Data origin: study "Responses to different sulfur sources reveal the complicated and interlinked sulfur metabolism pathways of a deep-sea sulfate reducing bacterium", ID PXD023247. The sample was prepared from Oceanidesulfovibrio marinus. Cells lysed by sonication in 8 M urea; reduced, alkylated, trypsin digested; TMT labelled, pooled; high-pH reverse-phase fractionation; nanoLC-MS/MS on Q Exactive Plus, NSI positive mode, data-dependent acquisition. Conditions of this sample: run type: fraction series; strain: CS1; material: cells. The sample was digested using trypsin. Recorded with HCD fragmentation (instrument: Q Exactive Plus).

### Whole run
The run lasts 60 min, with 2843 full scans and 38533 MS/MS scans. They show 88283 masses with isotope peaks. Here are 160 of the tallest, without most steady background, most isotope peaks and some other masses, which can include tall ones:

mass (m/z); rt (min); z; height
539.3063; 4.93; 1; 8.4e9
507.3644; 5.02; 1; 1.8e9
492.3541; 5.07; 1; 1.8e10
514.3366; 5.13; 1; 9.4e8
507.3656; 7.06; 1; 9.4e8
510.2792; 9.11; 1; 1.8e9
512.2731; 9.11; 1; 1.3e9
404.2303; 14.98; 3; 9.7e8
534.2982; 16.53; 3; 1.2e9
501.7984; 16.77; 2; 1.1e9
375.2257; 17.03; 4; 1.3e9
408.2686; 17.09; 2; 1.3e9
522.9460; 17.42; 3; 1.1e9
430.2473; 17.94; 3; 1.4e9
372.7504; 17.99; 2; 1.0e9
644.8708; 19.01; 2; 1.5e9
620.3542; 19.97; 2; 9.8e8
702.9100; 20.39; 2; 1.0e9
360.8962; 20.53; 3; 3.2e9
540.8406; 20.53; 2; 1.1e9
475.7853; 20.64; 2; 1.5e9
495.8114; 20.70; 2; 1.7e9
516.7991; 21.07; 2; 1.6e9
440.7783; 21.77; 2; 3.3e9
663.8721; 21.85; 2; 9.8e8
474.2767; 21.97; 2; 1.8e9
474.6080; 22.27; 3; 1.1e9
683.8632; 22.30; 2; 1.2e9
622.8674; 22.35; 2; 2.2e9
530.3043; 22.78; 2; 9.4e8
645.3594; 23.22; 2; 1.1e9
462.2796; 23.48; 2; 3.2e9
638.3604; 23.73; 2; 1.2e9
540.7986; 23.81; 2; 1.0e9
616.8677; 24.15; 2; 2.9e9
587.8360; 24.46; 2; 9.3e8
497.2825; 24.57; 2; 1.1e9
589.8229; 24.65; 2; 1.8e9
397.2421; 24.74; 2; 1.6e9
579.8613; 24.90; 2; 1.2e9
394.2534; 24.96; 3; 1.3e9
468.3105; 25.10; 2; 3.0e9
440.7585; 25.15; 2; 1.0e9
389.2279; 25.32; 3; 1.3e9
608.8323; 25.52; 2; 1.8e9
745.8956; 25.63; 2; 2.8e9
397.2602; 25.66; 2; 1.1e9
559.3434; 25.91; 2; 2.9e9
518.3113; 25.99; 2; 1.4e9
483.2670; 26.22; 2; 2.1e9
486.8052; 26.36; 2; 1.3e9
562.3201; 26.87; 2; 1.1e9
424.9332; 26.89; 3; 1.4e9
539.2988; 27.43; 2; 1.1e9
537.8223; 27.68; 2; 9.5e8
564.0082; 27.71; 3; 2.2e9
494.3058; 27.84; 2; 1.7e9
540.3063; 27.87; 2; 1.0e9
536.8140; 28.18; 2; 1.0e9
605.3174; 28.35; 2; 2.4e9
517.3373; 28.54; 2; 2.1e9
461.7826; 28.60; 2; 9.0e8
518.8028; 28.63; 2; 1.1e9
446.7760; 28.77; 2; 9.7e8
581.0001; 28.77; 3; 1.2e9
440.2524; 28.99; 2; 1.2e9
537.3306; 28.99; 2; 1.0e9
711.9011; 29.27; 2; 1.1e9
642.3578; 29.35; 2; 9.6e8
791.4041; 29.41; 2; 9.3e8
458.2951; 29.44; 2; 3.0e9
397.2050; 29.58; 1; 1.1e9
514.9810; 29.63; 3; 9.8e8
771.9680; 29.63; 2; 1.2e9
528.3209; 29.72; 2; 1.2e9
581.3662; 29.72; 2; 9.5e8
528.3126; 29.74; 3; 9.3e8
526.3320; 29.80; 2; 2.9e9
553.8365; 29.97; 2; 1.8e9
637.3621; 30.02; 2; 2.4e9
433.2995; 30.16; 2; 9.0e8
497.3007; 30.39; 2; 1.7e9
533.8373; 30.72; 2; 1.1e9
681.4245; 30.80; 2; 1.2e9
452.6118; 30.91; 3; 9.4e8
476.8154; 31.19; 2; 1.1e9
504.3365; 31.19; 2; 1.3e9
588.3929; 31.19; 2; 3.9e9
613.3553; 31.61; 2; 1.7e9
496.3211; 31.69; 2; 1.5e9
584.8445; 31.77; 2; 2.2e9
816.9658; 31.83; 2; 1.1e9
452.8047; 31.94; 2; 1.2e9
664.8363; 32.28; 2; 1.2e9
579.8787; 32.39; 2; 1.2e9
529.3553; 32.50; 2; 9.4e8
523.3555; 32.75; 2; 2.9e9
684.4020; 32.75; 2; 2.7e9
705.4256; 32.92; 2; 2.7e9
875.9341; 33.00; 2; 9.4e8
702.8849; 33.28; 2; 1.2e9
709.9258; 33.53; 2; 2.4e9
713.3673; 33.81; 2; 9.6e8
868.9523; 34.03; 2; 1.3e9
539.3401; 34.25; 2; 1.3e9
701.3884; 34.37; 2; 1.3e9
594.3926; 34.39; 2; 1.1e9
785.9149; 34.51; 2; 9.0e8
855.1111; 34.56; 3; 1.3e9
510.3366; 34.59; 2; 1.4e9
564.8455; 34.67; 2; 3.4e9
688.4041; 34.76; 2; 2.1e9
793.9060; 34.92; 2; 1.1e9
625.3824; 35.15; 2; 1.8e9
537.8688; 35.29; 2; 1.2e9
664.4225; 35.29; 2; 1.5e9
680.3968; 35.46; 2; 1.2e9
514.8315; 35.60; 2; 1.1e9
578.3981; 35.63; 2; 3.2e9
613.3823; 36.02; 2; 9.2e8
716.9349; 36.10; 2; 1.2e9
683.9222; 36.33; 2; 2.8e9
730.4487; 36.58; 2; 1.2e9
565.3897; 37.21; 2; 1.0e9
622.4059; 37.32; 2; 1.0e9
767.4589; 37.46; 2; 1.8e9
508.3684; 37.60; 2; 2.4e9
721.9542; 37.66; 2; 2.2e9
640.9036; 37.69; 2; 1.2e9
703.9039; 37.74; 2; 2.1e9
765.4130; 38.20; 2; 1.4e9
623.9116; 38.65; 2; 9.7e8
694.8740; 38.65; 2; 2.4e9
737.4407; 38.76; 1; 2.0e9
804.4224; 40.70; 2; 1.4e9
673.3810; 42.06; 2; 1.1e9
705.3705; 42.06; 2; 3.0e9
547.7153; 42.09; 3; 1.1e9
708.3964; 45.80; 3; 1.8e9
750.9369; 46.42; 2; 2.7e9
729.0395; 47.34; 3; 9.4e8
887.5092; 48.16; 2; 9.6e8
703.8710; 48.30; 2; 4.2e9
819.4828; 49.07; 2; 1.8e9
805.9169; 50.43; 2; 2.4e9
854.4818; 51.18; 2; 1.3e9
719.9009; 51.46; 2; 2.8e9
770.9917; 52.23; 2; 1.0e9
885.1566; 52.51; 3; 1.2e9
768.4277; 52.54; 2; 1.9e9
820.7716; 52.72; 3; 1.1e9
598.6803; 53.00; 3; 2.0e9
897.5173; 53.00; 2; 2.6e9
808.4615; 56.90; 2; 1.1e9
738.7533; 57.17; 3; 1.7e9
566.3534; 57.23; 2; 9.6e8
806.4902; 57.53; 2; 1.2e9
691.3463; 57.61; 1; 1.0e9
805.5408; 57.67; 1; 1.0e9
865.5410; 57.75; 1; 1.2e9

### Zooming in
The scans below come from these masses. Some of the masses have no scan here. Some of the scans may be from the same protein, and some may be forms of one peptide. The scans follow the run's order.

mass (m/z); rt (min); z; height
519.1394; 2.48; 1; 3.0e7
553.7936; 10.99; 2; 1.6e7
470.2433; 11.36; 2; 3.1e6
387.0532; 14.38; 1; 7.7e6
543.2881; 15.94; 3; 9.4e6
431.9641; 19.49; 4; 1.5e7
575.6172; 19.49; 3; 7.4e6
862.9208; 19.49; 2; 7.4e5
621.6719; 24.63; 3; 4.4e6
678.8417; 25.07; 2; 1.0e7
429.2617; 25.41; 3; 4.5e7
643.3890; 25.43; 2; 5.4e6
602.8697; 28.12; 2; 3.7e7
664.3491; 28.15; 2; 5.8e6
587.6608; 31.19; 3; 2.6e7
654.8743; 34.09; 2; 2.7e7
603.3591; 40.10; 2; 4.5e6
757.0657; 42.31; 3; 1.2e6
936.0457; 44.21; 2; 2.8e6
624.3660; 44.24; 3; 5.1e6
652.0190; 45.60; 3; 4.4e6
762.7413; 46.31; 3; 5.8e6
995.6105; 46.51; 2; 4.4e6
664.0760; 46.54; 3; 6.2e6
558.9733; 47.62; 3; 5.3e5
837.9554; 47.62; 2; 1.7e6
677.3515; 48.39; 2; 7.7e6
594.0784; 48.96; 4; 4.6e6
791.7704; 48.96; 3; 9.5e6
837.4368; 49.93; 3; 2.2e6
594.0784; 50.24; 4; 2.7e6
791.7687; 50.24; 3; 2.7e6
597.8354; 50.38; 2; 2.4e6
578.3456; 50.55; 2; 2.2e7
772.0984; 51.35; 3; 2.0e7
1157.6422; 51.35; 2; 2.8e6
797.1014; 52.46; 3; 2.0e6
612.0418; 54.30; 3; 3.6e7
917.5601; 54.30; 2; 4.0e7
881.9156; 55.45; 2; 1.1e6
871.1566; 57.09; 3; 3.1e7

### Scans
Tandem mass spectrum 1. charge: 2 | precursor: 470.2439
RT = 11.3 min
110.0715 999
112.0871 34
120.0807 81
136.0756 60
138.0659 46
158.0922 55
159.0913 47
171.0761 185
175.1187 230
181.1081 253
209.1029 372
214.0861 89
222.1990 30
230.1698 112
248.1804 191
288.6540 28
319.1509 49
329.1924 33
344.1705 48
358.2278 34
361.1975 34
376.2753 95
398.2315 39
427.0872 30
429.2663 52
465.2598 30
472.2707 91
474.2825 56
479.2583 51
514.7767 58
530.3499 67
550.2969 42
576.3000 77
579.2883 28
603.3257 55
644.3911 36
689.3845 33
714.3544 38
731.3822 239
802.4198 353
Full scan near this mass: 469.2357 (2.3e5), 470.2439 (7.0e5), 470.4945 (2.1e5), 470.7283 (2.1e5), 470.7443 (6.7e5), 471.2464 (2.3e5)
Candidate: HAQELWR (confidence 99%)
From: 4Fe-4S dicluster domain-containing protein (DQK91_16385, A0A6P1ZD44)
Fragment matches: 175.1187: y1, 361.1975: y2, 474.2825: y3, 603.3257: y4, 731.3822: y5, 802.4198: y6, 209.1029: b2, 579.2883: b5, 158.0922: y1-NH3, 344.1705: y2-NH3, 714.3544: y5-NH3, 319.1509: b3-H2O, 181.1081: a2, 110.0715: imm(H), 112.0871: imm(R-NH3), 159.0913: imm(W)

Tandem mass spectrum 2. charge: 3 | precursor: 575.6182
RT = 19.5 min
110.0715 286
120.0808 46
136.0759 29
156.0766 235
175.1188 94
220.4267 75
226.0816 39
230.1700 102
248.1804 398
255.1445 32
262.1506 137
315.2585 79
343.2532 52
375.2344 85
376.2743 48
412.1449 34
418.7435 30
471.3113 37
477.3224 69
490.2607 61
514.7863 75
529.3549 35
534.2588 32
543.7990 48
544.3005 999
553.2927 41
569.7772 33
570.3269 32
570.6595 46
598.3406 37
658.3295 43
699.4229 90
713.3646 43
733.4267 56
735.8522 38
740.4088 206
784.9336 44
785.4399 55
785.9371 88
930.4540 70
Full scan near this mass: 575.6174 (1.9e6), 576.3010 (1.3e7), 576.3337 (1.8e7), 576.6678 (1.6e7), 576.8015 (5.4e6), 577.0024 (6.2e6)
Candidate: (+229.16)-HADTFEHAGFQVH (confidence 99%)
From: Hydroxylamine oxidase (DQK91_11525, A0A6P1ZEX4)
Fragment matches: 156.0766: y1, 255.1445: y2, 658.3295: y6, 553.2927: b3, 930.4540: b6, 534.2588: b7^2, 569.7772: b8^2, 735.8522: b11^2, 110.0715: imm(H), 120.0808: imm(F), 230.1700: whole tag

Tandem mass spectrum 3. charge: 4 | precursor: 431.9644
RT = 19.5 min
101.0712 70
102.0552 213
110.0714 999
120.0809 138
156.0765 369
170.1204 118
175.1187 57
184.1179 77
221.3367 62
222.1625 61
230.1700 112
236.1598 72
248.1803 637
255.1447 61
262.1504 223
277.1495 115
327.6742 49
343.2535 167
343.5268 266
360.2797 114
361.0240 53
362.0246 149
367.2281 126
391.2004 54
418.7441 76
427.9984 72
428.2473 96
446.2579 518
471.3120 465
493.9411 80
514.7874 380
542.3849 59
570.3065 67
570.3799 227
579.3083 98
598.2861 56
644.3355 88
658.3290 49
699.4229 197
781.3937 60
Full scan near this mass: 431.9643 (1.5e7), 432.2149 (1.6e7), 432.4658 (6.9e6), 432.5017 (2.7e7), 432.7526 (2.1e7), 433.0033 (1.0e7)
The same neutral mass as scan 2, in a different charge state and at about the same time. The peaks in common include scan 2's y1, y2 and y6.
Candidate: (+229.16)-HADTFEHAGFQVH (confidence 99%)
From: Hydroxylamine oxidase (DQK91_11525, A0A6P1ZEX4)
Fragment matches: 156.0765: y1, 255.1447: y2, 658.3290: y6, 367.2281: b1, 184.1179: b1^2, 277.1495: b3^2, 327.6742: b4^2, 598.2861: b9^2, 101.0712: imm(Q), 102.0552: imm(E), 110.0714: imm(H), 120.0809: imm(F), 230.1700: whole tag

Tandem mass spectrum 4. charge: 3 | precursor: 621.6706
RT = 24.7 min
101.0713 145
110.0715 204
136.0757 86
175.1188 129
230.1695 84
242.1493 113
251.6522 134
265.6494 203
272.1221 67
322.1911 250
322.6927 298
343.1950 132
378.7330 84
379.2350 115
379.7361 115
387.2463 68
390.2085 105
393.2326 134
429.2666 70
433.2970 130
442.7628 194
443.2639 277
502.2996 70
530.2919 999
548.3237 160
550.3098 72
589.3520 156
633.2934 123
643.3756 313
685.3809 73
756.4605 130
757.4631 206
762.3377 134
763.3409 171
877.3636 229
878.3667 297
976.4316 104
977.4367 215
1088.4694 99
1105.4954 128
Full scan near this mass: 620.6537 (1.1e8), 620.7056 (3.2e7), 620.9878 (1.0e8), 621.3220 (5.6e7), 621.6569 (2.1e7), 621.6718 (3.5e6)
Candidate: (+229.16)-LSVTANEAYHDGK(+229.16) (confidence 90%)
From: Cyclophilin-like domain-containing protein (DQK91_16420, A0A6P1ZD12)
Fragment matches: 433.2970: y2, 548.3237: y3, 685.3809: y4, 343.1950: y4^2, 110.0715: imm(H), 136.0757: imm(Y), 230.1695: whole tag
Likely co-fragmented peptide: (+229.16)-YHILQVDENETNR, charge 3, m/z 620.65; its peaks: 175.1188: y1, 390.2085: y3, 530.2919: b2, 633.2934: y5, 643.3756: b3, 756.4605: b4, 762.3377: y6, 877.3636: y7, 976.4316: y8

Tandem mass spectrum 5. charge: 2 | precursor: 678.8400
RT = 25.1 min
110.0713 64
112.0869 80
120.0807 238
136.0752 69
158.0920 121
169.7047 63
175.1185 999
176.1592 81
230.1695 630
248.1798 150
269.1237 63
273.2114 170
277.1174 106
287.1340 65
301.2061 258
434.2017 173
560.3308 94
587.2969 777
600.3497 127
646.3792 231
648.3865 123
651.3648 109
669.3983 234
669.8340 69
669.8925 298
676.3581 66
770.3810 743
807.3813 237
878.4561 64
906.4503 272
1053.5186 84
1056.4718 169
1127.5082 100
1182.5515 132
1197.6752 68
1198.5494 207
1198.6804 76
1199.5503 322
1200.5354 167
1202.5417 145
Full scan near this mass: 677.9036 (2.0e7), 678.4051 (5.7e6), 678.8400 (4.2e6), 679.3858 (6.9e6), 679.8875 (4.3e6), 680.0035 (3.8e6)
Candidate: (+229.16)-AGGGDYGVFER (confidence 99%)
From: Hydroxylamine oxidase (DQK91_11525, A0A6P1ZEX4)
Fragment matches: 175.1185: y1, 770.3810: y6, 1056.4718: y10, 301.2061: b1, 587.2969: b5, 807.3813: b7, 906.4503: b8, 1053.5186: b9, 1182.5515: b10, 158.0920: y1-NH3, 287.1340: y2-NH3, 434.2017: y3-NH3, 273.2114: a1, 878.4561: a8, 669.8340: parent-H2O^2, 277.1174: int FE, 112.0869: imm(R-NH3), 120.0807: imm(F), 136.0752: imm(Y), 230.1695: whole tag

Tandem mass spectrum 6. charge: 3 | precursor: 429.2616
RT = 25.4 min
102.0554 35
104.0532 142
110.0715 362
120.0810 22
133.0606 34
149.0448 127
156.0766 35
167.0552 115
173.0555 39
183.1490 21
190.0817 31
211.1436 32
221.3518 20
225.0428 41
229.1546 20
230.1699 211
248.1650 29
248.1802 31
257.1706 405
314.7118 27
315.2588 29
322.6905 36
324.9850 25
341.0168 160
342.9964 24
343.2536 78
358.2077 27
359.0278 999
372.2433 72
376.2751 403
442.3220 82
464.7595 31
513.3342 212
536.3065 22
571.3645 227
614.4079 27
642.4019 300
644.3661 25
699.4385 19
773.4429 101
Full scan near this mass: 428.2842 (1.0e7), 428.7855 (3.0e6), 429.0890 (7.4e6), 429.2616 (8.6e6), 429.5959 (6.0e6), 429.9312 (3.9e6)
Candidate: (+229.16)-IVEAMHK(+229.16) (confidence 99%)
From: Ectoine hydrolase DoeA (doeA, A0ABX6NH58)
Fragment matches: 376.2751: y1, 513.3342: y2, 257.1706: y2^2, 322.6905: y3^2, 358.2077: y4^2, 343.2536: b1, 442.3220: b2, 571.3645: b3, 642.4019: b4, 773.4429: b5, 315.2588: a1, 614.4079: a4, 102.0554: imm(E), 104.0532: imm(M), 110.0715: imm(H), 230.1699: whole tag

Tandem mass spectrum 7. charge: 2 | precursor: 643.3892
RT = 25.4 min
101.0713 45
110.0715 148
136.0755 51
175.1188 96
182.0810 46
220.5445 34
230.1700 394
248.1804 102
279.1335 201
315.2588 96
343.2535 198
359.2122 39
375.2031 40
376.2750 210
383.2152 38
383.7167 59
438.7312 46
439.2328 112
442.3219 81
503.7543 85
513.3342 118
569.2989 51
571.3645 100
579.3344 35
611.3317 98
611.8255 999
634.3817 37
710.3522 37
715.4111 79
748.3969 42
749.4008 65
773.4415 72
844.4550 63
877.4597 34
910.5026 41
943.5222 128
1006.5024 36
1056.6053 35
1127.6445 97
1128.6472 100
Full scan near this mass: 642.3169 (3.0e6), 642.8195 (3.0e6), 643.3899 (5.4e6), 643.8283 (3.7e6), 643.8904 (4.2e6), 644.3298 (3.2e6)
Same neutral mass as scan 6, in a different charge state and at about the same time. The peaks in common include that scan's b1, b2, b3, b5, y1 and y2.
Candidate: (+229.16)-IVEAMHK(+229.16) (confidence 98%)
From: Ectoine hydrolase DoeA (doeA, A0ABX6NH58)
Fragment matches: 376.2750: y1, 513.3342: y2, 715.4111: y4, 844.4550: y5, 943.5222: y6, 343.2535: b1, 442.3219: b2, 571.3645: b3, 773.4415: b5, 910.5026: b6, 315.2588: a1, 634.3817: parent-H2O^2, 110.0715: imm(H), 230.1700: whole tag

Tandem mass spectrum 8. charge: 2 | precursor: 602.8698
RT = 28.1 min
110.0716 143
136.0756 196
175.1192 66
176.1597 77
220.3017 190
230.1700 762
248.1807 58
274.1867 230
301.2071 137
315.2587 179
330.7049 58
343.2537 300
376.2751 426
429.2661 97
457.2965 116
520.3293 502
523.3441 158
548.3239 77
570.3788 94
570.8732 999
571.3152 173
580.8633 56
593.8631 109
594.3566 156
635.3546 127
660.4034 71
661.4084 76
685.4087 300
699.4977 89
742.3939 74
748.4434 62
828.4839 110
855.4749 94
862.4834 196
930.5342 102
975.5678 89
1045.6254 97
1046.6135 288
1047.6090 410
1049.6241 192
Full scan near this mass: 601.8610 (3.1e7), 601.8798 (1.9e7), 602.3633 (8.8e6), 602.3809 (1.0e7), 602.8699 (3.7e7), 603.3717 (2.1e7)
Candidate: (+229.16)-INLDGSK(+229.16) (confidence 99%)
From: Hydroxylamine oxidase (DQK91_11525, A0A6P1ZEX4)
Fragment matches: 376.2751: y1, 520.3293: y3, 635.3546: y4, 748.4434: y5, 862.4834: y6, 343.2537: b1, 457.2965: b2, 570.3788: b3, 685.4087: b4, 315.2587: a1, 593.8631: parent-H2O^2, 594.3566: parent-NH3^2, 230.1700: whole tag

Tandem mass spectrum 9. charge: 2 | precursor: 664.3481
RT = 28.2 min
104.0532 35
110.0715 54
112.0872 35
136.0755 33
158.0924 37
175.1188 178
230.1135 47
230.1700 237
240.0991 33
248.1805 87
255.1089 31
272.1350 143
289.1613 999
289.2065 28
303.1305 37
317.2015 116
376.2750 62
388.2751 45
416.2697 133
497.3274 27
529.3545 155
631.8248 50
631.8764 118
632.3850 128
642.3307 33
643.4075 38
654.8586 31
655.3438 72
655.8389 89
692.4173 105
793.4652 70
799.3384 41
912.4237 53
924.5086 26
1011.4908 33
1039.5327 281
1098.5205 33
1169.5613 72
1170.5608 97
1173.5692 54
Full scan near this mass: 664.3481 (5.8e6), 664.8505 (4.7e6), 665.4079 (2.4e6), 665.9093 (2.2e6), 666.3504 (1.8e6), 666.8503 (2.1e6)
Candidate: (+229.16)-SVLYTMDNR (confidence 99%)
From: succinate dehydrogenase (DQK91_19490, A0A6P1ZEP4)
Fragment matches: 175.1188: y1, 289.1613: y2, 799.3384: y6, 912.4237: y7, 1011.4908: y8, 317.2015: b1, 416.2697: b2, 529.3545: b3, 692.4173: b4, 793.4652: b5, 924.5086: b6, 1039.5327: b7, 158.0924: y1-NH3, 272.1350: y2-NH3, 289.2065: a1, 388.2751: a2, 655.3438: parent-H2O^2, 655.8389: parent-NH3^2, 104.0532: imm(M), 112.0872: imm(R-NH3), 136.0755: imm(Y), 230.1700: whole tag

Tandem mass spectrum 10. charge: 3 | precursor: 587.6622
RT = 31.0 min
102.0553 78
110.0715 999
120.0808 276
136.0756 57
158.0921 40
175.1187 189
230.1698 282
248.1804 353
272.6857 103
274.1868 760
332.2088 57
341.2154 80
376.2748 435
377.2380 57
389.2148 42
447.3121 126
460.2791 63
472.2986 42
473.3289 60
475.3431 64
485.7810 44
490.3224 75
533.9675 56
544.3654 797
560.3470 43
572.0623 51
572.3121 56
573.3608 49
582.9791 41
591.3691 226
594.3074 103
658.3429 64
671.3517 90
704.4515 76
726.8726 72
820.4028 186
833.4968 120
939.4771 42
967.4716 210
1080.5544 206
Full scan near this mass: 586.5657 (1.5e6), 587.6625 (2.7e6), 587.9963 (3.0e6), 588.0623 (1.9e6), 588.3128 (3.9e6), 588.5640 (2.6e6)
Candidate: (+229.16)-NYSPEFLHPAK(+229.16) (confidence 99%)
From: Glycosyltransferase RgtA/B/C/D-like domain-containing protein (E8L03_05510, A0ABX6NCT6)
Fragment matches: 376.2748: y1, 447.3121: y2, 544.3654: y3, 272.6857: y3^2, 341.2154: y4^2, 594.3074: b3, 820.4028: b5, 967.4716: b6, 1080.5544: b7, 939.4771: a6, 102.0553: imm(E), 110.0715: imm(H), 120.0808: imm(F), 136.0756: imm(Y), 230.1698: whole tag

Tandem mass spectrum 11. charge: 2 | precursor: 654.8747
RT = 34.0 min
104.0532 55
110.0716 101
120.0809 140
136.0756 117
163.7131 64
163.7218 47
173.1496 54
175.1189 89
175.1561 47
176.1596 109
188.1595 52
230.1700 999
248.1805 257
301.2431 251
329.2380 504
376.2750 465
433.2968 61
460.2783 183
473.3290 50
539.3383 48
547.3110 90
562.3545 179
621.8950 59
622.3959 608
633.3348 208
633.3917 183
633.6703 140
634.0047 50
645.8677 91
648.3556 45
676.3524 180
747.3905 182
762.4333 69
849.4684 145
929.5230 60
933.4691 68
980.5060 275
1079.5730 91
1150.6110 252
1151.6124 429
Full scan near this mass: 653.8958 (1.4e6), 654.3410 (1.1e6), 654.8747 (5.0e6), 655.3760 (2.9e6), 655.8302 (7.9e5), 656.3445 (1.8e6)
Candidate: (+229.16)-VMSEAWK(+229.16) (confidence 99%)
From: Hydroxylamine oxidase (DQK91_11525, A0A6P1ZEX4)
Fragment matches: 376.2750: y1, 562.3545: y2, 633.3917: y3, 762.4333: y4, 849.4684: y5, 980.5060: y6, 329.2380: b1, 460.2783: b2, 547.3110: b3, 676.3524: b4, 747.3905: b5, 933.4691: b6, 301.2431: a1, 648.3556: a4, 645.8677: parent-H2O^2, 104.0532: imm(M), 230.1700: whole tag

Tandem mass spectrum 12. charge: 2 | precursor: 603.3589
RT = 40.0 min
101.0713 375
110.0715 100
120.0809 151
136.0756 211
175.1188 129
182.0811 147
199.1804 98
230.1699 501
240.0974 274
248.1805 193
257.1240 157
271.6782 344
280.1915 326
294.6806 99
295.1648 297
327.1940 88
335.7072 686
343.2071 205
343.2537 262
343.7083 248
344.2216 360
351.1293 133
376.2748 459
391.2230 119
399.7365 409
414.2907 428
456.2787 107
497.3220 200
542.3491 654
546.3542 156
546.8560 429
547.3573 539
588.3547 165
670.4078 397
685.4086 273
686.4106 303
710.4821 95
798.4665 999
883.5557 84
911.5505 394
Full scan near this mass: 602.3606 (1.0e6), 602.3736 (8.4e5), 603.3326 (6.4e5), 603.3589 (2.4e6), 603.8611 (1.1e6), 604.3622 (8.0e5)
Candidate: (+229.16)-LAQQQIIY (confidence 99%)
From: Flagellar hook-associated protein 3 (flgL, A0ABX6NL50)
Fragment matches: 182.0811: y1, 295.1648: y2, 343.2537: b1, 414.2907: b2, 542.3491: b3, 670.4078: b4, 798.4665: b5, 911.5505: b6, 883.5557: a6, 101.0713: imm(Q), 136.0756: imm(Y), 230.1699: whole tag

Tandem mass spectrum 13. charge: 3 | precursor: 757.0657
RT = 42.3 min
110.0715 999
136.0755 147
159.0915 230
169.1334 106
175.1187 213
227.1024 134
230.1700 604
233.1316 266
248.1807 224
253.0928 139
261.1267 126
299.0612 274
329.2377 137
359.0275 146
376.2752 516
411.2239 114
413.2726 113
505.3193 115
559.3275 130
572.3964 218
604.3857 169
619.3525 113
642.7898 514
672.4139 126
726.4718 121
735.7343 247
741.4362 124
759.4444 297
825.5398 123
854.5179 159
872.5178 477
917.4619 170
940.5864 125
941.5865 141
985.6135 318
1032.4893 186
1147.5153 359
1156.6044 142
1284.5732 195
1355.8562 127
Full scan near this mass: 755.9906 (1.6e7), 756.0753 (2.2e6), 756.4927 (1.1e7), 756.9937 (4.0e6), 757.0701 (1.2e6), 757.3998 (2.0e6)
Candidate: (+229.16)-TEVISLIHDDGNC(+57.02)LGAVAR (confidence 99%)
From: succinate dehydrogenase (DQK91_19490, A0A6P1ZEP4)
Fragment matches: 175.1187: y1, 917.4619: y9, 1032.4893: y10, 1147.5153: y11, 1284.5732: y12, 642.7898: y12^2, 559.3275: b3, 672.4139: b4, 759.4444: b5, 985.6135: b7, 619.3525: b9^2, 741.4362: b5-H2O, 854.5179: b6-H2O, 253.0928: int HD, 413.2726: int VISL, 110.0715: imm(H), 230.1700: whole tag

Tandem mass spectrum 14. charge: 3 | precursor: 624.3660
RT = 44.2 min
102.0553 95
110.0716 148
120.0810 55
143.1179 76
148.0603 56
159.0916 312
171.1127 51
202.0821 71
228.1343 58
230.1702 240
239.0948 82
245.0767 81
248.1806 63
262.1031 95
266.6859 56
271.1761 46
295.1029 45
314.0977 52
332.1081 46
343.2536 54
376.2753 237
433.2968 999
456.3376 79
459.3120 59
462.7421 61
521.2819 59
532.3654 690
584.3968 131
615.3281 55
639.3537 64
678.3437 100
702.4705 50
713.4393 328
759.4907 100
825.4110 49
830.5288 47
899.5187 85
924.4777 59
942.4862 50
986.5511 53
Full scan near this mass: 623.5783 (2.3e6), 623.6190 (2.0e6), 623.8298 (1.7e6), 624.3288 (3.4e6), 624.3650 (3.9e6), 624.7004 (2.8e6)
Candidate: LGGNSLAETVVAGGIVGK(+229.16) (confidence 99%)
From: succinate dehydrogenase (DQK91_19490, A0A6P1ZEP4)
Fragment matches: 376.2753: y1, 433.2968: y2, 532.3654: y3, 266.6859: y3^2, 702.4705: y5, 759.4907: y6, 830.5288: y7, 171.1127: b2, 228.1343: b3, 942.4862: b10, 825.4110: b9-H2O, 924.4777: b10-H2O, 143.1179: a2, 202.0821: int NS, 102.0553: imm(E), 230.1702: whole tag

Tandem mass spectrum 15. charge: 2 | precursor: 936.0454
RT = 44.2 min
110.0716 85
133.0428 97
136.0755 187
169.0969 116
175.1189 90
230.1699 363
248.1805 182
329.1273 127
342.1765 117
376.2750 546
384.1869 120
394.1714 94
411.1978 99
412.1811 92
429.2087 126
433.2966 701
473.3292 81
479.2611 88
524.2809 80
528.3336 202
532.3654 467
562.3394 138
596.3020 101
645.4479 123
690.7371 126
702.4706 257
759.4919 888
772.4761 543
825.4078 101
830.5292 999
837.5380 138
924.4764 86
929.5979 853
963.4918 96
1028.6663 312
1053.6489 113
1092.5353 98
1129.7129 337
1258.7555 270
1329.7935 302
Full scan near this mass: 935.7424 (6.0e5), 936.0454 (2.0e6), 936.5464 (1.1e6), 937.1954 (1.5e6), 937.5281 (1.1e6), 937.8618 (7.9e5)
The same neutral mass as scan 14, in a different charge state and at about the same time. Recurring here: scan 14's y1, y2, y3, y5, y6 and y7.
Candidate: LGGNSLAETVVAGGIVGK(+229.16) (confidence 99%)
From: succinate dehydrogenase (DQK91_19490, A0A6P1ZEP4)
Fragment matches: 376.2750: y1, 433.2966: y2, 532.3654: y3, 645.4479: y4, 702.4706: y5, 759.4919: y6, 830.5292: y7, 929.5979: y8, 1028.6663: y9, 1129.7129: y10, 1258.7555: y11, 1329.7935: y12, 342.1765: b4, 429.2087: b5, 411.1978: b5-H2O, 412.1811: b5-NH3, 524.2809: b6-H2O, 596.3020: b7-NH3, 825.4078: b9-H2O, 924.4764: b10-H2O, 230.1699: whole tag

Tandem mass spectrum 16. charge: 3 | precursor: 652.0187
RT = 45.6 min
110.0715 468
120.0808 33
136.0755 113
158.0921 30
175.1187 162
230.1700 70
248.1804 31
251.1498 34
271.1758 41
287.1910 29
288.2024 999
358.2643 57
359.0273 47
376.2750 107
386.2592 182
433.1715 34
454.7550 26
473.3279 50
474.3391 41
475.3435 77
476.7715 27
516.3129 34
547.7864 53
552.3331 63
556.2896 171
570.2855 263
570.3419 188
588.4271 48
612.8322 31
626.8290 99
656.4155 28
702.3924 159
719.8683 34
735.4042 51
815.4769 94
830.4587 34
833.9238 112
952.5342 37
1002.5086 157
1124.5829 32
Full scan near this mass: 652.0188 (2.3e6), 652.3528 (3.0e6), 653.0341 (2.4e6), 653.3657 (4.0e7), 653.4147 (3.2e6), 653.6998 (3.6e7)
Candidate: (+229.16)-GVPSPYGDHLWLDIR (confidence 99%)
From: succinate dehydrogenase (DQK91_19490, A0A6P1ZEP4)
Fragment matches: 175.1187: y1, 288.2024: y2, 516.3129: y4, 702.3924: y5, 815.4769: y6, 952.5342: y7, 476.7715: y7^2, 1124.5829: y9, 287.1910: b1, 386.2592: b2, 570.3419: b4, 830.4587: b6, 1002.5086: b8, 570.2855: b9^2, 626.8290: b10^2, 719.8683: b11^2, 833.9238: b13^2, 158.0921: y1-NH3, 271.1758: y2-NH3, 552.3331: b4-H2O, 358.2643: a2, 251.1498: int HL, 433.1715: int PYGD, 110.0715: imm(H), 136.0755: imm(Y), 230.1700: whole tag

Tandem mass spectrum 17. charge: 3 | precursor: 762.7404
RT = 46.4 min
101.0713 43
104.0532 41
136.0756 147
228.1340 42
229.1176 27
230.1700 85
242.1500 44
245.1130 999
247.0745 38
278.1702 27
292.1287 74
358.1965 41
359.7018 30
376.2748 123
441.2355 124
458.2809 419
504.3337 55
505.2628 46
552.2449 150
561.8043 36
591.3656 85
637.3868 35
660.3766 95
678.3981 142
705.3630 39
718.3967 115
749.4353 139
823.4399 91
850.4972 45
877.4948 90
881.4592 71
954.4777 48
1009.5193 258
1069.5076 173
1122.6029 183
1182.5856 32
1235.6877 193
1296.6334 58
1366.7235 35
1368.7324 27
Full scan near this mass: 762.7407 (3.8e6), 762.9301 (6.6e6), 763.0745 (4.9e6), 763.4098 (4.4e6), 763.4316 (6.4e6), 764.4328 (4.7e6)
Candidate: (+229.16)-TLTDYMDLNIQASSQK(+229.16) (confidence 99%)
From: Flagellar hook-associated protein 3 (flgL, A0ABX6NL50)
Fragment matches: 376.2748: y1, 504.3337: y2, 591.3656: y3, 678.3981: y4, 749.4353: y5, 877.4948: y6, 660.3766: b4, 823.4399: b5, 954.4777: b6, 1069.5076: b7, 1182.5856: b8, 1296.6334: b9, 101.0713: imm(Q), 104.0532: imm(M), 136.0756: imm(Y), 230.1700: whole tag

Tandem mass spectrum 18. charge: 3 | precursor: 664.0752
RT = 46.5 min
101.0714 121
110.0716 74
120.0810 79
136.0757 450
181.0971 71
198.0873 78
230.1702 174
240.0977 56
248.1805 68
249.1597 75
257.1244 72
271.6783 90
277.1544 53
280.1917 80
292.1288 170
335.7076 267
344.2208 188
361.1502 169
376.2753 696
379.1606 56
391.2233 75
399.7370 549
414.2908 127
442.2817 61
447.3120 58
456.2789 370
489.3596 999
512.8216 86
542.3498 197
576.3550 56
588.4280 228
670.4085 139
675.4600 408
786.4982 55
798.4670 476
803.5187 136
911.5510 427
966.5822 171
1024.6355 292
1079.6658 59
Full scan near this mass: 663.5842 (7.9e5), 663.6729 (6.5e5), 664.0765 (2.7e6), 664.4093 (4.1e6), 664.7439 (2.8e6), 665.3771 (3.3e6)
Against scan 12, this peptide measures about 784.50 Da heavier. Recurring here: that scan's b2, b3, b4, b5 and b6. Moved by the same mass: that scan's y1 to 966.5822 (y6 here), y2 to 1079.6658 (y7 here).
Candidate: (+229.16)-LAQQQIIYQSVLK(+229.16) (confidence 99%)
From: Flagellar hook-associated protein 3 (flgL, A0ABX6NL50)
Fragment matches: 376.2753: y1, 489.3596: y2, 588.4280: y3, 675.4600: y4, 803.5187: y5, 966.5822: y6, 1079.6658: y7, 414.2908: b2, 542.3498: b3, 670.4085: b4, 798.4670: b5, 911.5510: b6, 1024.6355: b7, 786.4982: y5-NH3, 249.1597: int IY-CO, 257.1244: int QQ, 277.1544: int IY, 292.1288: int YQ, 361.1502: int YQS-H2O, 379.1606: int YQS, 101.0714: imm(Q), 136.0757: imm(Y), 230.1702: whole tag

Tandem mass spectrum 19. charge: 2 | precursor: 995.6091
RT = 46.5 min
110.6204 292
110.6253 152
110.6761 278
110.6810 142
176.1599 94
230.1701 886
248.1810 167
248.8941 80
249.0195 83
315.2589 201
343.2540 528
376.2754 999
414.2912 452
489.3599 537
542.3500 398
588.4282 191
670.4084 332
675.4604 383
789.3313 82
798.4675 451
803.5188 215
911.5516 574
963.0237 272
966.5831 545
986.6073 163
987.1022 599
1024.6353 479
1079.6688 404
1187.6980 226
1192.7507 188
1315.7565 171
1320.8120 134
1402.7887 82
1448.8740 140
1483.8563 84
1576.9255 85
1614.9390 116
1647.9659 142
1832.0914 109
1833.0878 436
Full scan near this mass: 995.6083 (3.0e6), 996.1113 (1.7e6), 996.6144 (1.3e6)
The same neutral mass as scan 18, in a different charge state and at about the same time. Recurring here: scan 18's b7, y1, y2, y3, y4, y5, y6 and y7.
Candidate: (+229.16)-LAQQQIIYQSVLK(+229.16) (confidence 99%)
From: Flagellar hook-associated protein 3 (flgL, A0ABX6NL50)
Fragment matches: 376.2754: y1, 489.3599: y2, 588.4282: y3, 675.4604: y4, 803.5188: y5, 966.5831: y6, 1079.6688: y7, 1192.7507: y8, 1320.8120: y9, 1448.8740: y10, 1576.9255: y11, 1647.9659: y12, 343.2540: b1, 414.2912: b2, 542.3500: b3, 670.4084: b4, 798.4675: b5, 911.5516: b6, 1024.6353: b7, 1187.6980: b8, 1315.7565: b9, 1402.7887: b10, 1614.9390: b12, 1483.8563: b11-H2O, 315.2589: a1, 986.6073: parent-H2O^2, 987.1022: parent-NH3^2, 230.1701: whole tag

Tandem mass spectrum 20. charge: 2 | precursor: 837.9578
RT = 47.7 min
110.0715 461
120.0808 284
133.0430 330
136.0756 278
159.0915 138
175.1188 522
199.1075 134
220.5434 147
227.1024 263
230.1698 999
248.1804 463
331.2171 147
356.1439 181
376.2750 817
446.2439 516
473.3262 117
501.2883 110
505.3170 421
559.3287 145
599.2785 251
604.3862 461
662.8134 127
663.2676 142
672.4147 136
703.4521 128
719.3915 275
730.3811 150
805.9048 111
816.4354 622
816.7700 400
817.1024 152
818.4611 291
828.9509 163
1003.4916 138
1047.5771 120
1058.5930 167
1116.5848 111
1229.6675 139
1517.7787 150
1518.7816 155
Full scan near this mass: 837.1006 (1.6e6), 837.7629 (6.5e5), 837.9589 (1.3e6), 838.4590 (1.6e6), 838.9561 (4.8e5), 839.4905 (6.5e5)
Candidate: (+229.16)-TDLLC(+57.02)IGAGLAGER (confidence 90%)
From: succinate dehydrogenase (DQK91_19490, A0A6P1ZEP4)
Fragment matches: 175.1188: y1, 730.3811: y8, 1003.4916: y10, 1116.5848: y11, 1229.6675: y12, 331.2171: b1, 446.2439: b2, 559.3287: b3, 672.4147: b4, 828.9509: parent-H2O^2, 133.0430: imm(C(cam)), 230.1698: whole tag

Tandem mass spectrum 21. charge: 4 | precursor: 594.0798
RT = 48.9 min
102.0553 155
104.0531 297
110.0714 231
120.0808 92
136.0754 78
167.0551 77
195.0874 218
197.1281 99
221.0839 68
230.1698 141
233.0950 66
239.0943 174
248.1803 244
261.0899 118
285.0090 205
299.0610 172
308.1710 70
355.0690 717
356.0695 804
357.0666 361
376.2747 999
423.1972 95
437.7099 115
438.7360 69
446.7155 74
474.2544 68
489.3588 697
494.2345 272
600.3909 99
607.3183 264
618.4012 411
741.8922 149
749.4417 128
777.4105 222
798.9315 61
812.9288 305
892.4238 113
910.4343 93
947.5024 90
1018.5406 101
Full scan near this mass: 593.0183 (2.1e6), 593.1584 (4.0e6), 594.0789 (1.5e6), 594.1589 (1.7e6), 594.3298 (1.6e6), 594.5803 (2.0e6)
Candidate: (+229.16)-HGIDALPGSLYEAAMELK(+229.16) (confidence 90%)
From: Glutamine synthetase (DQK91_03950, A0A6P1ZJN8)
Fragment matches: 376.2747: y1, 489.3588: y2, 618.4012: y3, 749.4417: y4, 741.8922: b12^2, 777.4105: b13^2, 812.9288: b14^2, 600.3909: y3-H2O, 233.0950: int ME-CO, 261.0899: int ME, 102.0553: imm(E), 104.0531: imm(M), 110.0714: imm(H), 136.0754: imm(Y), 230.1698: whole tag

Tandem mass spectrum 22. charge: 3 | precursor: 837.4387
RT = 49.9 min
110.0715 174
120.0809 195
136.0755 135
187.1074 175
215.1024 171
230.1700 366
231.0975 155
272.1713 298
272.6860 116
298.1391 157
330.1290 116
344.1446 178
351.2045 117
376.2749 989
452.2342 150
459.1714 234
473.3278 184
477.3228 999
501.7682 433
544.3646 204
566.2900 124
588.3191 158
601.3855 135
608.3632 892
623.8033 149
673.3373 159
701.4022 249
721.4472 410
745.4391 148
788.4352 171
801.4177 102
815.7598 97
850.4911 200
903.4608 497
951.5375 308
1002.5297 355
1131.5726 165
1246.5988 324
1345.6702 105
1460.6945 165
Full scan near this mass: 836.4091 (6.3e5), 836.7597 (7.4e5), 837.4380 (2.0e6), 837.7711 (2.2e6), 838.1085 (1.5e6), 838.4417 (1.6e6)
Candidate: (+229.16)-TEQLSDVEDVDVTELMTK(+229.16) (confidence 99%)
From: Flagellar hook-associated protein 3 (flgL, A0ABX6NL50)
Fragment matches: 376.2749: y1, 477.3228: y2, 608.3632: y3, 721.4472: y4, 850.4911: y5, 951.5375: y6, 588.3191: b3, 701.4022: b4, 788.4352: b5, 903.4608: b6, 1002.5297: b7, 1131.5726: b8, 1246.5988: b9, 1345.6702: b10, 1460.6945: b11, 187.1074: int DV-CO, 215.1024: int DV, 231.0975: int TE, 330.1290: int DVD, 344.1446: int DVE, 459.1714: int DVED, 230.1700: whole tag

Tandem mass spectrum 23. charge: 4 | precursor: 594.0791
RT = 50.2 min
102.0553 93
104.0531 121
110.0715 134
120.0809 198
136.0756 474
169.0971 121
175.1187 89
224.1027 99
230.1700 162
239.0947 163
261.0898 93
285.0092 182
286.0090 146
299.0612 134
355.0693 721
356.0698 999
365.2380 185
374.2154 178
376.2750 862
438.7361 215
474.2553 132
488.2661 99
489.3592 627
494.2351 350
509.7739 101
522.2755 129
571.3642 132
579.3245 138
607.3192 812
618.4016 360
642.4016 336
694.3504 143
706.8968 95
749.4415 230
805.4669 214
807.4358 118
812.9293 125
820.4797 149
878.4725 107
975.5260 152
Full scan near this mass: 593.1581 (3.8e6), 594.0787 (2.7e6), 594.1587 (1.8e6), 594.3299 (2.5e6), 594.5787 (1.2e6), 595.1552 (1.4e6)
Same precursor as scan 21. The peaks in common include that scan's b14^2, y1, y2, y3 and y4.
Candidate: (+229.16)-HGIDALPGSLYEAAMELK(+229.16) (confidence 90%)
From: Glutamine synthetase (DQK91_03950, A0A6P1ZJN8)
Fragment matches: 376.2750: y1, 489.3592: y2, 618.4016: y3, 749.4415: y4, 820.4797: y5, 975.5260: y16^2, 488.2661: y16^4, 812.9293: b14^2, 102.0553: imm(E), 104.0531: imm(M), 110.0715: imm(H), 136.0756: imm(Y), 230.1700: whole tag

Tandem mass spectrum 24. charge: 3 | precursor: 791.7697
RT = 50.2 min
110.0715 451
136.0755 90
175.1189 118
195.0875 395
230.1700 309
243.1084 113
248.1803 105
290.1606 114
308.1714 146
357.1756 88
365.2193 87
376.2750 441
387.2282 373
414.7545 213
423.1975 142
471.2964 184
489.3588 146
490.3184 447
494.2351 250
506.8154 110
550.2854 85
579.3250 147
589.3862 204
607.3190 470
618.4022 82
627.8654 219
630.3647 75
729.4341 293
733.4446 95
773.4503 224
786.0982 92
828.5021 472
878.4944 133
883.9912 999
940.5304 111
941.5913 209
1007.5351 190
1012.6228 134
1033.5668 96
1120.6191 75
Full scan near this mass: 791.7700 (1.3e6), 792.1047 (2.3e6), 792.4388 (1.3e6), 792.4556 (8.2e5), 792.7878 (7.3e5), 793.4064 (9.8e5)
The same neutral mass as scan 23, at another charge and at about the same time. The peaks in common include scan 23's y1, y2 and y3.
Candidate: (+229.16)-HGIDALPGSLYEAAMELK(+229.16) (confidence 60%); else something unlisted (confidence 40%)
From: Glutamine synthetase (DQK91_03950, A0A6P1ZJN8), if the peptide is right
Fragment matches: 376.2750: y1, 489.3588: y2, 618.4022: y3, 786.0982: parent-NH3^3, 110.0715: imm(H), 136.0755: imm(Y), 230.1700: whole tag

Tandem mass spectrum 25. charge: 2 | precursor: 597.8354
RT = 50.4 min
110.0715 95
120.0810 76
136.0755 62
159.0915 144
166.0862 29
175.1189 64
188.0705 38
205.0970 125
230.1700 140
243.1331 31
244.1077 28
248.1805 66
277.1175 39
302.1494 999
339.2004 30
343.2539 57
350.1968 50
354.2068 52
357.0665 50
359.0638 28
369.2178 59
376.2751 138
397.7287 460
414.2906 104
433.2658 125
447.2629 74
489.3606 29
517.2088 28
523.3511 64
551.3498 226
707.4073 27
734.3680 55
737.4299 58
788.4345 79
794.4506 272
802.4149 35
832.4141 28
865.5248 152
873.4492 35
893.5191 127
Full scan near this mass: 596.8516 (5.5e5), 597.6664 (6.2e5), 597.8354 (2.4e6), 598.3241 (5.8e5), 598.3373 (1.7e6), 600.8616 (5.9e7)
Candidate: (+229.16)-LAHWGVPW (confidence 99%)
From: succinate dehydrogenase (DQK91_19490, A0A6P1ZEP4)
Fragment matches: 205.0970: y1, 302.1494: y2, 343.2539: b1, 414.2906: b2, 551.3498: b3, 737.4299: b4, 369.2178: b4^2, 794.4506: b5, 397.7287: b5^2, 893.5191: b6, 447.2629: b6^2, 523.3511: a3, 865.5248: a6, 244.1077: int WG, 110.0715: imm(H), 159.0915: imm(W), 230.1700: whole tag

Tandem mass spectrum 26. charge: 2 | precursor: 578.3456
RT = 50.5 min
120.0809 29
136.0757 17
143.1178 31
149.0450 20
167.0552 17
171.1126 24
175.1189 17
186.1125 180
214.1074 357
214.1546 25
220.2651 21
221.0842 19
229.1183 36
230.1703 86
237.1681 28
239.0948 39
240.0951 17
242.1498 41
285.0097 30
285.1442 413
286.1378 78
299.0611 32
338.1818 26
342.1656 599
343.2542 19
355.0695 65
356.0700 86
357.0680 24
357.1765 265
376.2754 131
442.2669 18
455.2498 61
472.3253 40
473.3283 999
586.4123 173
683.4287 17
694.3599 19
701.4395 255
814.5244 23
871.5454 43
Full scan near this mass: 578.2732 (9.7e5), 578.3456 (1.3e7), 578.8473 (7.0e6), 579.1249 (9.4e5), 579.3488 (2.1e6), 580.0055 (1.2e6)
Candidate: none found

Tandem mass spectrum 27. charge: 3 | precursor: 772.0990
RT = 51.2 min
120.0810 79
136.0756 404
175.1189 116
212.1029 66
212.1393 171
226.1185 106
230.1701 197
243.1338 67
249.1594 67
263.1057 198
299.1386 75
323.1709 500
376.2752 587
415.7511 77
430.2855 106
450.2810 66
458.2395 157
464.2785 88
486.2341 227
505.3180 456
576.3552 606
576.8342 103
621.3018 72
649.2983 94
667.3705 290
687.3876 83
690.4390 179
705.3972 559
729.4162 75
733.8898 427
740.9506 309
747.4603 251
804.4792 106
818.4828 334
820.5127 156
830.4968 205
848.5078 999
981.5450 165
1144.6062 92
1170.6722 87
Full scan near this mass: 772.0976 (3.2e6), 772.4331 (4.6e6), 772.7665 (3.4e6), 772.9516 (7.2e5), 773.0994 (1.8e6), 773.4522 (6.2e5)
Candidate: (+229.16)-TVFLGTPPQYYLEAEK(+229.16) (confidence 99%)
From: Ectoine hydrolase DoeA (doeA, A0ABX6NH58)
Fragment matches: 376.2752: y1, 505.3180: y2, 576.3552: y3, 705.3972: y4, 818.4828: y5, 981.5450: y6, 1144.6062: y7, 733.8898: y10^2, 430.2855: b2, 690.4390: b4, 747.4603: b5, 848.5078: b6, 1170.6722: b9, 687.3876: y4-H2O, 830.4968: b6-H2O, 820.5127: a6, 226.1185: int PQ, 243.1338: int LE, 323.1709: int PPQ, 486.2341: int PPQY, 649.2983: int PPQYY, 120.0810: imm(F), 136.0756: imm(Y), 230.1701: whole tag

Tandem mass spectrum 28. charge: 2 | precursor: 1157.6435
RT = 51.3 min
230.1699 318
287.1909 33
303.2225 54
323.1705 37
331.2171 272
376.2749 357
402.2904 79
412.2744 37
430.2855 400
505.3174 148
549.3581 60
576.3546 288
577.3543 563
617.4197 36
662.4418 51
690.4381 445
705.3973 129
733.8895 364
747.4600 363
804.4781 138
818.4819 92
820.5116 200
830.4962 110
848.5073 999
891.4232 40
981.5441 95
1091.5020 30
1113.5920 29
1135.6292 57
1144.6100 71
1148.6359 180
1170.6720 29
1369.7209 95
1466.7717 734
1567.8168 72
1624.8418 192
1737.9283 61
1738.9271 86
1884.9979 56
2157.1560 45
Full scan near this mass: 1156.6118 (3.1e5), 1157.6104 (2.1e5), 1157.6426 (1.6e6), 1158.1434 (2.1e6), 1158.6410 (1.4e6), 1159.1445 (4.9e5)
The same neutral mass as scan 27, at another charge and at about the same time. Shared peaks include that scan's y1, y2, y3, y4, y5, y6, y7 and y10^2.
Candidate: (+229.16)-TVFLGTPPQYYLEAEK(+229.16) (confidence 99%)
From: Ectoine hydrolase DoeA (doeA, A0ABX6NH58)
Fragment matches: 376.2749: y1, 505.3174: y2, 576.3546: y3, 705.3973: y4, 818.4819: y5, 981.5441: y6, 1144.6100: y7, 1369.7209: y9, 1466.7717: y10, 733.8895: y10^2, 1567.8168: y11, 1624.8418: y12, 1737.9283: y13, 1884.9979: y14, 331.2171: b1, 430.2855: b2, 577.3543: b3, 690.4381: b4, 747.4600: b5, 848.5073: b6, 1170.6720: b9, 1738.9271: b13, 412.2744: b2-H2O, 830.4962: b6-H2O, 303.2225: a1, 402.2904: a2, 549.3581: a3, 662.4418: a4, 820.5116: a6, 1148.6359: parent-H2O^2, 323.1705: int PPQ, 230.1699: whole tag

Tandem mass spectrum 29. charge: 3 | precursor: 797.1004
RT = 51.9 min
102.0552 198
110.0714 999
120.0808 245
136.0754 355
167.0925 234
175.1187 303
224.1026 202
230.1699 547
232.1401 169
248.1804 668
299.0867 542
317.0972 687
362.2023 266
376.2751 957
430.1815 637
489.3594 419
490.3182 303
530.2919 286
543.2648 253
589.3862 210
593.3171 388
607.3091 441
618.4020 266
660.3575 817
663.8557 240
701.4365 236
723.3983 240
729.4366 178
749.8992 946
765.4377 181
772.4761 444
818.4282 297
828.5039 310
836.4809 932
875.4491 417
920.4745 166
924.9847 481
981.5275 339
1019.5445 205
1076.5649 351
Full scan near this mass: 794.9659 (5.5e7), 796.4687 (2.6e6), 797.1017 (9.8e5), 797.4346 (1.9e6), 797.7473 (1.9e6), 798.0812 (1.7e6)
Relative to scan 21, this peptide measures about 15.99 Da heavier. Recurring here: scan 21's y1, y2 and y3. Shifted by that mass: that scan's y4 to 765.4377.
Candidate: (+229.16)-HGIDALPGSLYEAAM(+15.99)ELK(+229.16) (confidence 85%); else something unlisted (confidence 15%)
From: Glutamine synthetase (DQK91_03950, A0A6P1ZJN8)
Fragment matches: 376.2751: y1, 489.3594: y2, 618.4020: y3, 765.4377: y4, 723.3983: b5, 362.2023: b5^2, 836.4809: b6, 701.4365: y4-CH4SO, 772.4761: y5-CH4SO, 530.2919: b9-H2O^2, 102.0552: imm(E), 110.0714: imm(H), 136.0754: imm(Y), 230.1699: whole tag

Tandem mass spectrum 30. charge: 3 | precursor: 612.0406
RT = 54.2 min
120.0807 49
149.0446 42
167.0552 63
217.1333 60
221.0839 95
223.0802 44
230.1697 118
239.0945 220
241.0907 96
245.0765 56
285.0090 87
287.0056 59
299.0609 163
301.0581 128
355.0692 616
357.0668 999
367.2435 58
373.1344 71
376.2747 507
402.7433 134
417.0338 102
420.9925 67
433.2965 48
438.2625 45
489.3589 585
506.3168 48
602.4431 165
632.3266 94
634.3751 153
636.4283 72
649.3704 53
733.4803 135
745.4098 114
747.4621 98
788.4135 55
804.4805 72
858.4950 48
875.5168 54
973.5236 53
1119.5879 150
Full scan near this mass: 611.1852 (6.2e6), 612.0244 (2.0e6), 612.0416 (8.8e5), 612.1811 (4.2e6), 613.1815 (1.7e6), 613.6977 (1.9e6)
Candidate: (+229.16)-YIQIGAEDLILK(+229.16) (confidence 99%)
From: 4Fe-4S dicluster domain-containing protein (DQK91_16385, A0A6P1ZD44)
Fragment matches: 376.2747: y1, 489.3589: y2, 602.4431: y3, 506.3168: b2, 634.3751: b3, 747.4621: b4, 804.4805: b5, 875.5168: b6, 1119.5879: b8, 858.4950: b6-NH3, 373.1344: int GAED, 230.1697: whole tag
Likely co-fragmented peptide: (+229.16)-EIC(+57.02)LLDQPFIK(+229.16), charge 3, m/z 612.02; its peaks: 632.3266: b3, 636.4283: y3, 733.4803: y4, 745.4098: b4, 973.5236: b6

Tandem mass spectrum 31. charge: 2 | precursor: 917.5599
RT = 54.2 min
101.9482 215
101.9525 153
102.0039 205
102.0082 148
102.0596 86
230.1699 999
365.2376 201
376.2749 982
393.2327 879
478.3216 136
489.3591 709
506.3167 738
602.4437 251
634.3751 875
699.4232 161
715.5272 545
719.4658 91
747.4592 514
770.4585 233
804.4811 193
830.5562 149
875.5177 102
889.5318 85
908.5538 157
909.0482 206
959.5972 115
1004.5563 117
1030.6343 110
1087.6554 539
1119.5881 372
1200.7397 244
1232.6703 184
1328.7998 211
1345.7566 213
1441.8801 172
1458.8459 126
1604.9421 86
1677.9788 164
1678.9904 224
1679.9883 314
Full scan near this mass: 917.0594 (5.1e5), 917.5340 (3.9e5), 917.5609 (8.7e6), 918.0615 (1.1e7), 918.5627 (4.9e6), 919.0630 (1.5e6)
The same neutral mass as scan 30, at another charge and at about the same time. Recurring here: scan 30's b3, b4, b5, b6, b8, y1, y2 and y3.
Candidate: (+229.16)-YIQIGAEDLILK(+229.16) (confidence 99%)
From: 4Fe-4S dicluster domain-containing protein (DQK91_16385, A0A6P1ZD44)
Fragment matches: 376.2749: y1, 489.3591: y2, 602.4437: y3, 715.5272: y4, 830.5562: y5, 959.5972: y6, 1030.6343: y7, 1087.6554: y8, 1200.7397: y9, 1328.7998: y10, 1441.8801: y11, 393.2327: b1, 506.3167: b2, 634.3751: b3, 747.4592: b4, 804.4811: b5, 875.5177: b6, 1004.5563: b7, 1119.5881: b8, 1232.6703: b9, 1345.7566: b10, 1458.8459: b11, 365.2376: a1, 478.3216: a2, 719.4658: a4, 908.5538: parent-H2O^2, 909.0482: parent-NH3^2, 230.1699: whole tag

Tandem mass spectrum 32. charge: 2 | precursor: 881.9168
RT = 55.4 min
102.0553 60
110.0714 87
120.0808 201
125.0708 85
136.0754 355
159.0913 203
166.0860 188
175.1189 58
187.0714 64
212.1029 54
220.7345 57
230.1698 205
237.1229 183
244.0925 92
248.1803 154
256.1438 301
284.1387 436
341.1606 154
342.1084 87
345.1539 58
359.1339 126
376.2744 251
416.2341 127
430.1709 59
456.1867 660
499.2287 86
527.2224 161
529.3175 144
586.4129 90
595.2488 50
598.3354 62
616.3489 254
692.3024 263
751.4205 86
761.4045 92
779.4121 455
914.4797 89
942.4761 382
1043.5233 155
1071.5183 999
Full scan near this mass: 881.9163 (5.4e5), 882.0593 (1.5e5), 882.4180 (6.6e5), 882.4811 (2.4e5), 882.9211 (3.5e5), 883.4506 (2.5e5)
Candidate: (+229.16)-GELSYYEPWGDAF (confidence 99%)
From: Cyclophilin-like domain-containing protein (DQK91_16420, A0A6P1ZD12)
Fragment matches: 166.0860: y1, 237.1229: y2, 595.2488: y5, 692.3024: y6, 416.2341: b2, 529.3175: b3, 616.3489: b4, 779.4121: b5, 942.4761: b6, 1071.5183: b7, 598.3354: b4-H2O, 761.4045: b5-H2O, 751.4205: a5, 914.4797: a6, 1043.5233: a7, 187.0714: int DA, 244.0925: int GDA, 256.1438: int PW-CO, 284.1387: int PW, 341.1606: int PWG, 359.1339: int WGD, 430.1709: int WGDA, 456.1867: int PWGD, 527.2224: int PWGDA, 102.0553: imm(E), 120.0808: imm(F), 136.0754: imm(Y), 159.0913: imm(W), 230.1698: whole tag

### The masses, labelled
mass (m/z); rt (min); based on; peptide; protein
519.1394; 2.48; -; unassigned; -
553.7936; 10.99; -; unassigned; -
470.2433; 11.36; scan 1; HAQELWR; 4Fe-4S dicluster domain-containing protein (A0A6P1ZD44)
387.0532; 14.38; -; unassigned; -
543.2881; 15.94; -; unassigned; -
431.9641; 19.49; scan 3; (+229.16)-HADTFEHAGFQVH; Hydroxylamine oxidase (A0A6P1ZEX4)
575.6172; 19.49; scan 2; (+229.16)-HADTFEHAGFQVH; Hydroxylamine oxidase (A0A6P1ZEX4)
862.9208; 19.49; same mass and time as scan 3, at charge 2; (+229.16)-HADTFEHAGFQVH; Hydroxylamine oxidase (A0A6P1ZEX4)
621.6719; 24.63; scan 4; (+229.16)-LSVTANEAYHDGK(+229.16); Cyclophilin-like domain-containing protein (A0A6P1ZD12)
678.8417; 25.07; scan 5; (+229.16)-AGGGDYGVFER; Hydroxylamine oxidase (A0A6P1ZEX4)
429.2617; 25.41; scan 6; (+229.16)-IVEAMHK(+229.16); doeA
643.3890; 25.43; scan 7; (+229.16)-IVEAMHK(+229.16); doeA
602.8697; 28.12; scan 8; (+229.16)-INLDGSK(+229.16); Hydroxylamine oxidase (A0A6P1ZEX4)
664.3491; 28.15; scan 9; (+229.16)-SVLYTMDNR; succinate dehydrogenase (A0A6P1ZEP4)
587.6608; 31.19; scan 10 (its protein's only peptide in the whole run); (+229.16)-NYSPEFLHPAK(+229.16); Glycosyltransferase RgtA/B/C/D-like domain-containing protein (A0ABX6NCT6) (rests on one peptide)
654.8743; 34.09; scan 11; (+229.16)-VMSEAWK(+229.16); Hydroxylamine oxidase (A0A6P1ZEX4)
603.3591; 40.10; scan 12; (+229.16)-LAQQQIIY; flgL
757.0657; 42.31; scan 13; (+229.16)-TEVISLIHDDGNC(+57.02)LGAVAR; succinate dehydrogenase (A0A6P1ZEP4)
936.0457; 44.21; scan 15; LGGNSLAETVVAGGIVGK(+229.16); succinate dehydrogenase (A0A6P1ZEP4)
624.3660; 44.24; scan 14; LGGNSLAETVVAGGIVGK(+229.16); succinate dehydrogenase (A0A6P1ZEP4)
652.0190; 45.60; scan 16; (+229.16)-GVPSPYGDHLWLDIR; succinate dehydrogenase (A0A6P1ZEP4)
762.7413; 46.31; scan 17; (+229.16)-TLTDYMDLNIQASSQK(+229.16); flgL
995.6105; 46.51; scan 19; (+229.16)-LAQQQIIYQSVLK(+229.16); flgL
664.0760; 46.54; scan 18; (+229.16)-LAQQQIIYQSVLK(+229.16); flgL
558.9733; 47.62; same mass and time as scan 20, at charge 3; (+229.16)-TDLLC(+57.02)IGAGLAGER; succinate dehydrogenase (A0A6P1ZEP4)
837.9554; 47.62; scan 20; (+229.16)-TDLLC(+57.02)IGAGLAGER; succinate dehydrogenase (A0A6P1ZEP4)
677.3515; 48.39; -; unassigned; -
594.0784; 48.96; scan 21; (+229.16)-HGIDALPGSLYEAAMELK(+229.16); Glutamine synthetase (A0A6P1ZJN8)
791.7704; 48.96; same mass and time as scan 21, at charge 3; (+229.16)-HGIDALPGSLYEAAMELK(+229.16); Glutamine synthetase (A0A6P1ZJN8)
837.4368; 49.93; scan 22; (+229.16)-TEQLSDVEDVDVTELMTK(+229.16); flgL
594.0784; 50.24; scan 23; (+229.16)-HGIDALPGSLYEAAMELK(+229.16); Glutamine synthetase (A0A6P1ZJN8)
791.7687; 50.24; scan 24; (+229.16)-HGIDALPGSLYEAAMELK(+229.16) (uncertain); Glutamine synthetase (A0A6P1ZJN8), if the peptide is right
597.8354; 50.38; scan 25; (+229.16)-LAHWGVPW; succinate dehydrogenase (A0A6P1ZEP4)
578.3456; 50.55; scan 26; unassigned; -
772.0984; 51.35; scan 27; (+229.16)-TVFLGTPPQYYLEAEK(+229.16); doeA
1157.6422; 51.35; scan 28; (+229.16)-TVFLGTPPQYYLEAEK(+229.16); doeA
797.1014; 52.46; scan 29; (+229.16)-HGIDALPGSLYEAAM(+15.99)ELK(+229.16); Glutamine synthetase (A0A6P1ZJN8)
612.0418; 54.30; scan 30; (+229.16)-YIQIGAEDLILK(+229.16); 4Fe-4S dicluster domain-containing protein (A0A6P1ZD44)
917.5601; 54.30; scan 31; (+229.16)-YIQIGAEDLILK(+229.16); 4Fe-4S dicluster domain-containing protein (A0A6P1ZD44)
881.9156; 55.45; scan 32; (+229.16)-GELSYYEPWGDAF; Cyclophilin-like domain-containing protein (A0A6P1ZD12)
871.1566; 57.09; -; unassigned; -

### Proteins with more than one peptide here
- Scans 1, 30 and 31: 2 peptides of 4Fe-4S dicluster domain-containing protein (DQK91_16385, A0A6P1ZD44). These scans cover residues 47-65 of its 100 residues.
- Scans 2, 3, 5, 8 and 11: 4 peptides of Hydroxylamine oxidase (DQK91_11525, A0A6P1ZEX4). These scans cover residues 110-122, 231-237, 429-435 and 475-485 of its 516 residues.
- Scans 4 and 32: 2 peptides of Cyclophilin-like domain-containing protein (DQK91_16420, A0A6P1ZD12). These scans cover residues 88-100 and 102-114 of its 278 residues.
- Scans 6, 7, 27 and 28: 2 peptides of Ectoine hydrolase DoeA (doeA, A0ABX6NH58). These scans cover residues 178-184 and 267-282 of its 396 residues.
- Scans 9, 13, 14, 15, 16, 20 and 25: 6 peptides of succinate dehydrogenase (DQK91_19490, A0A6P1ZEP4). These scans cover residues 6-19, 100-107, 159-167, 179-197, 317-331 and 406-423 of its 612 residues.
- Scans 12, 17, 18, 19 and 22: 4 peptides of Flagellar hook-associated protein 3 (flgL, A0ABX6NL50). These scans cover residues 19-34 and 464-494 of its 508 residues.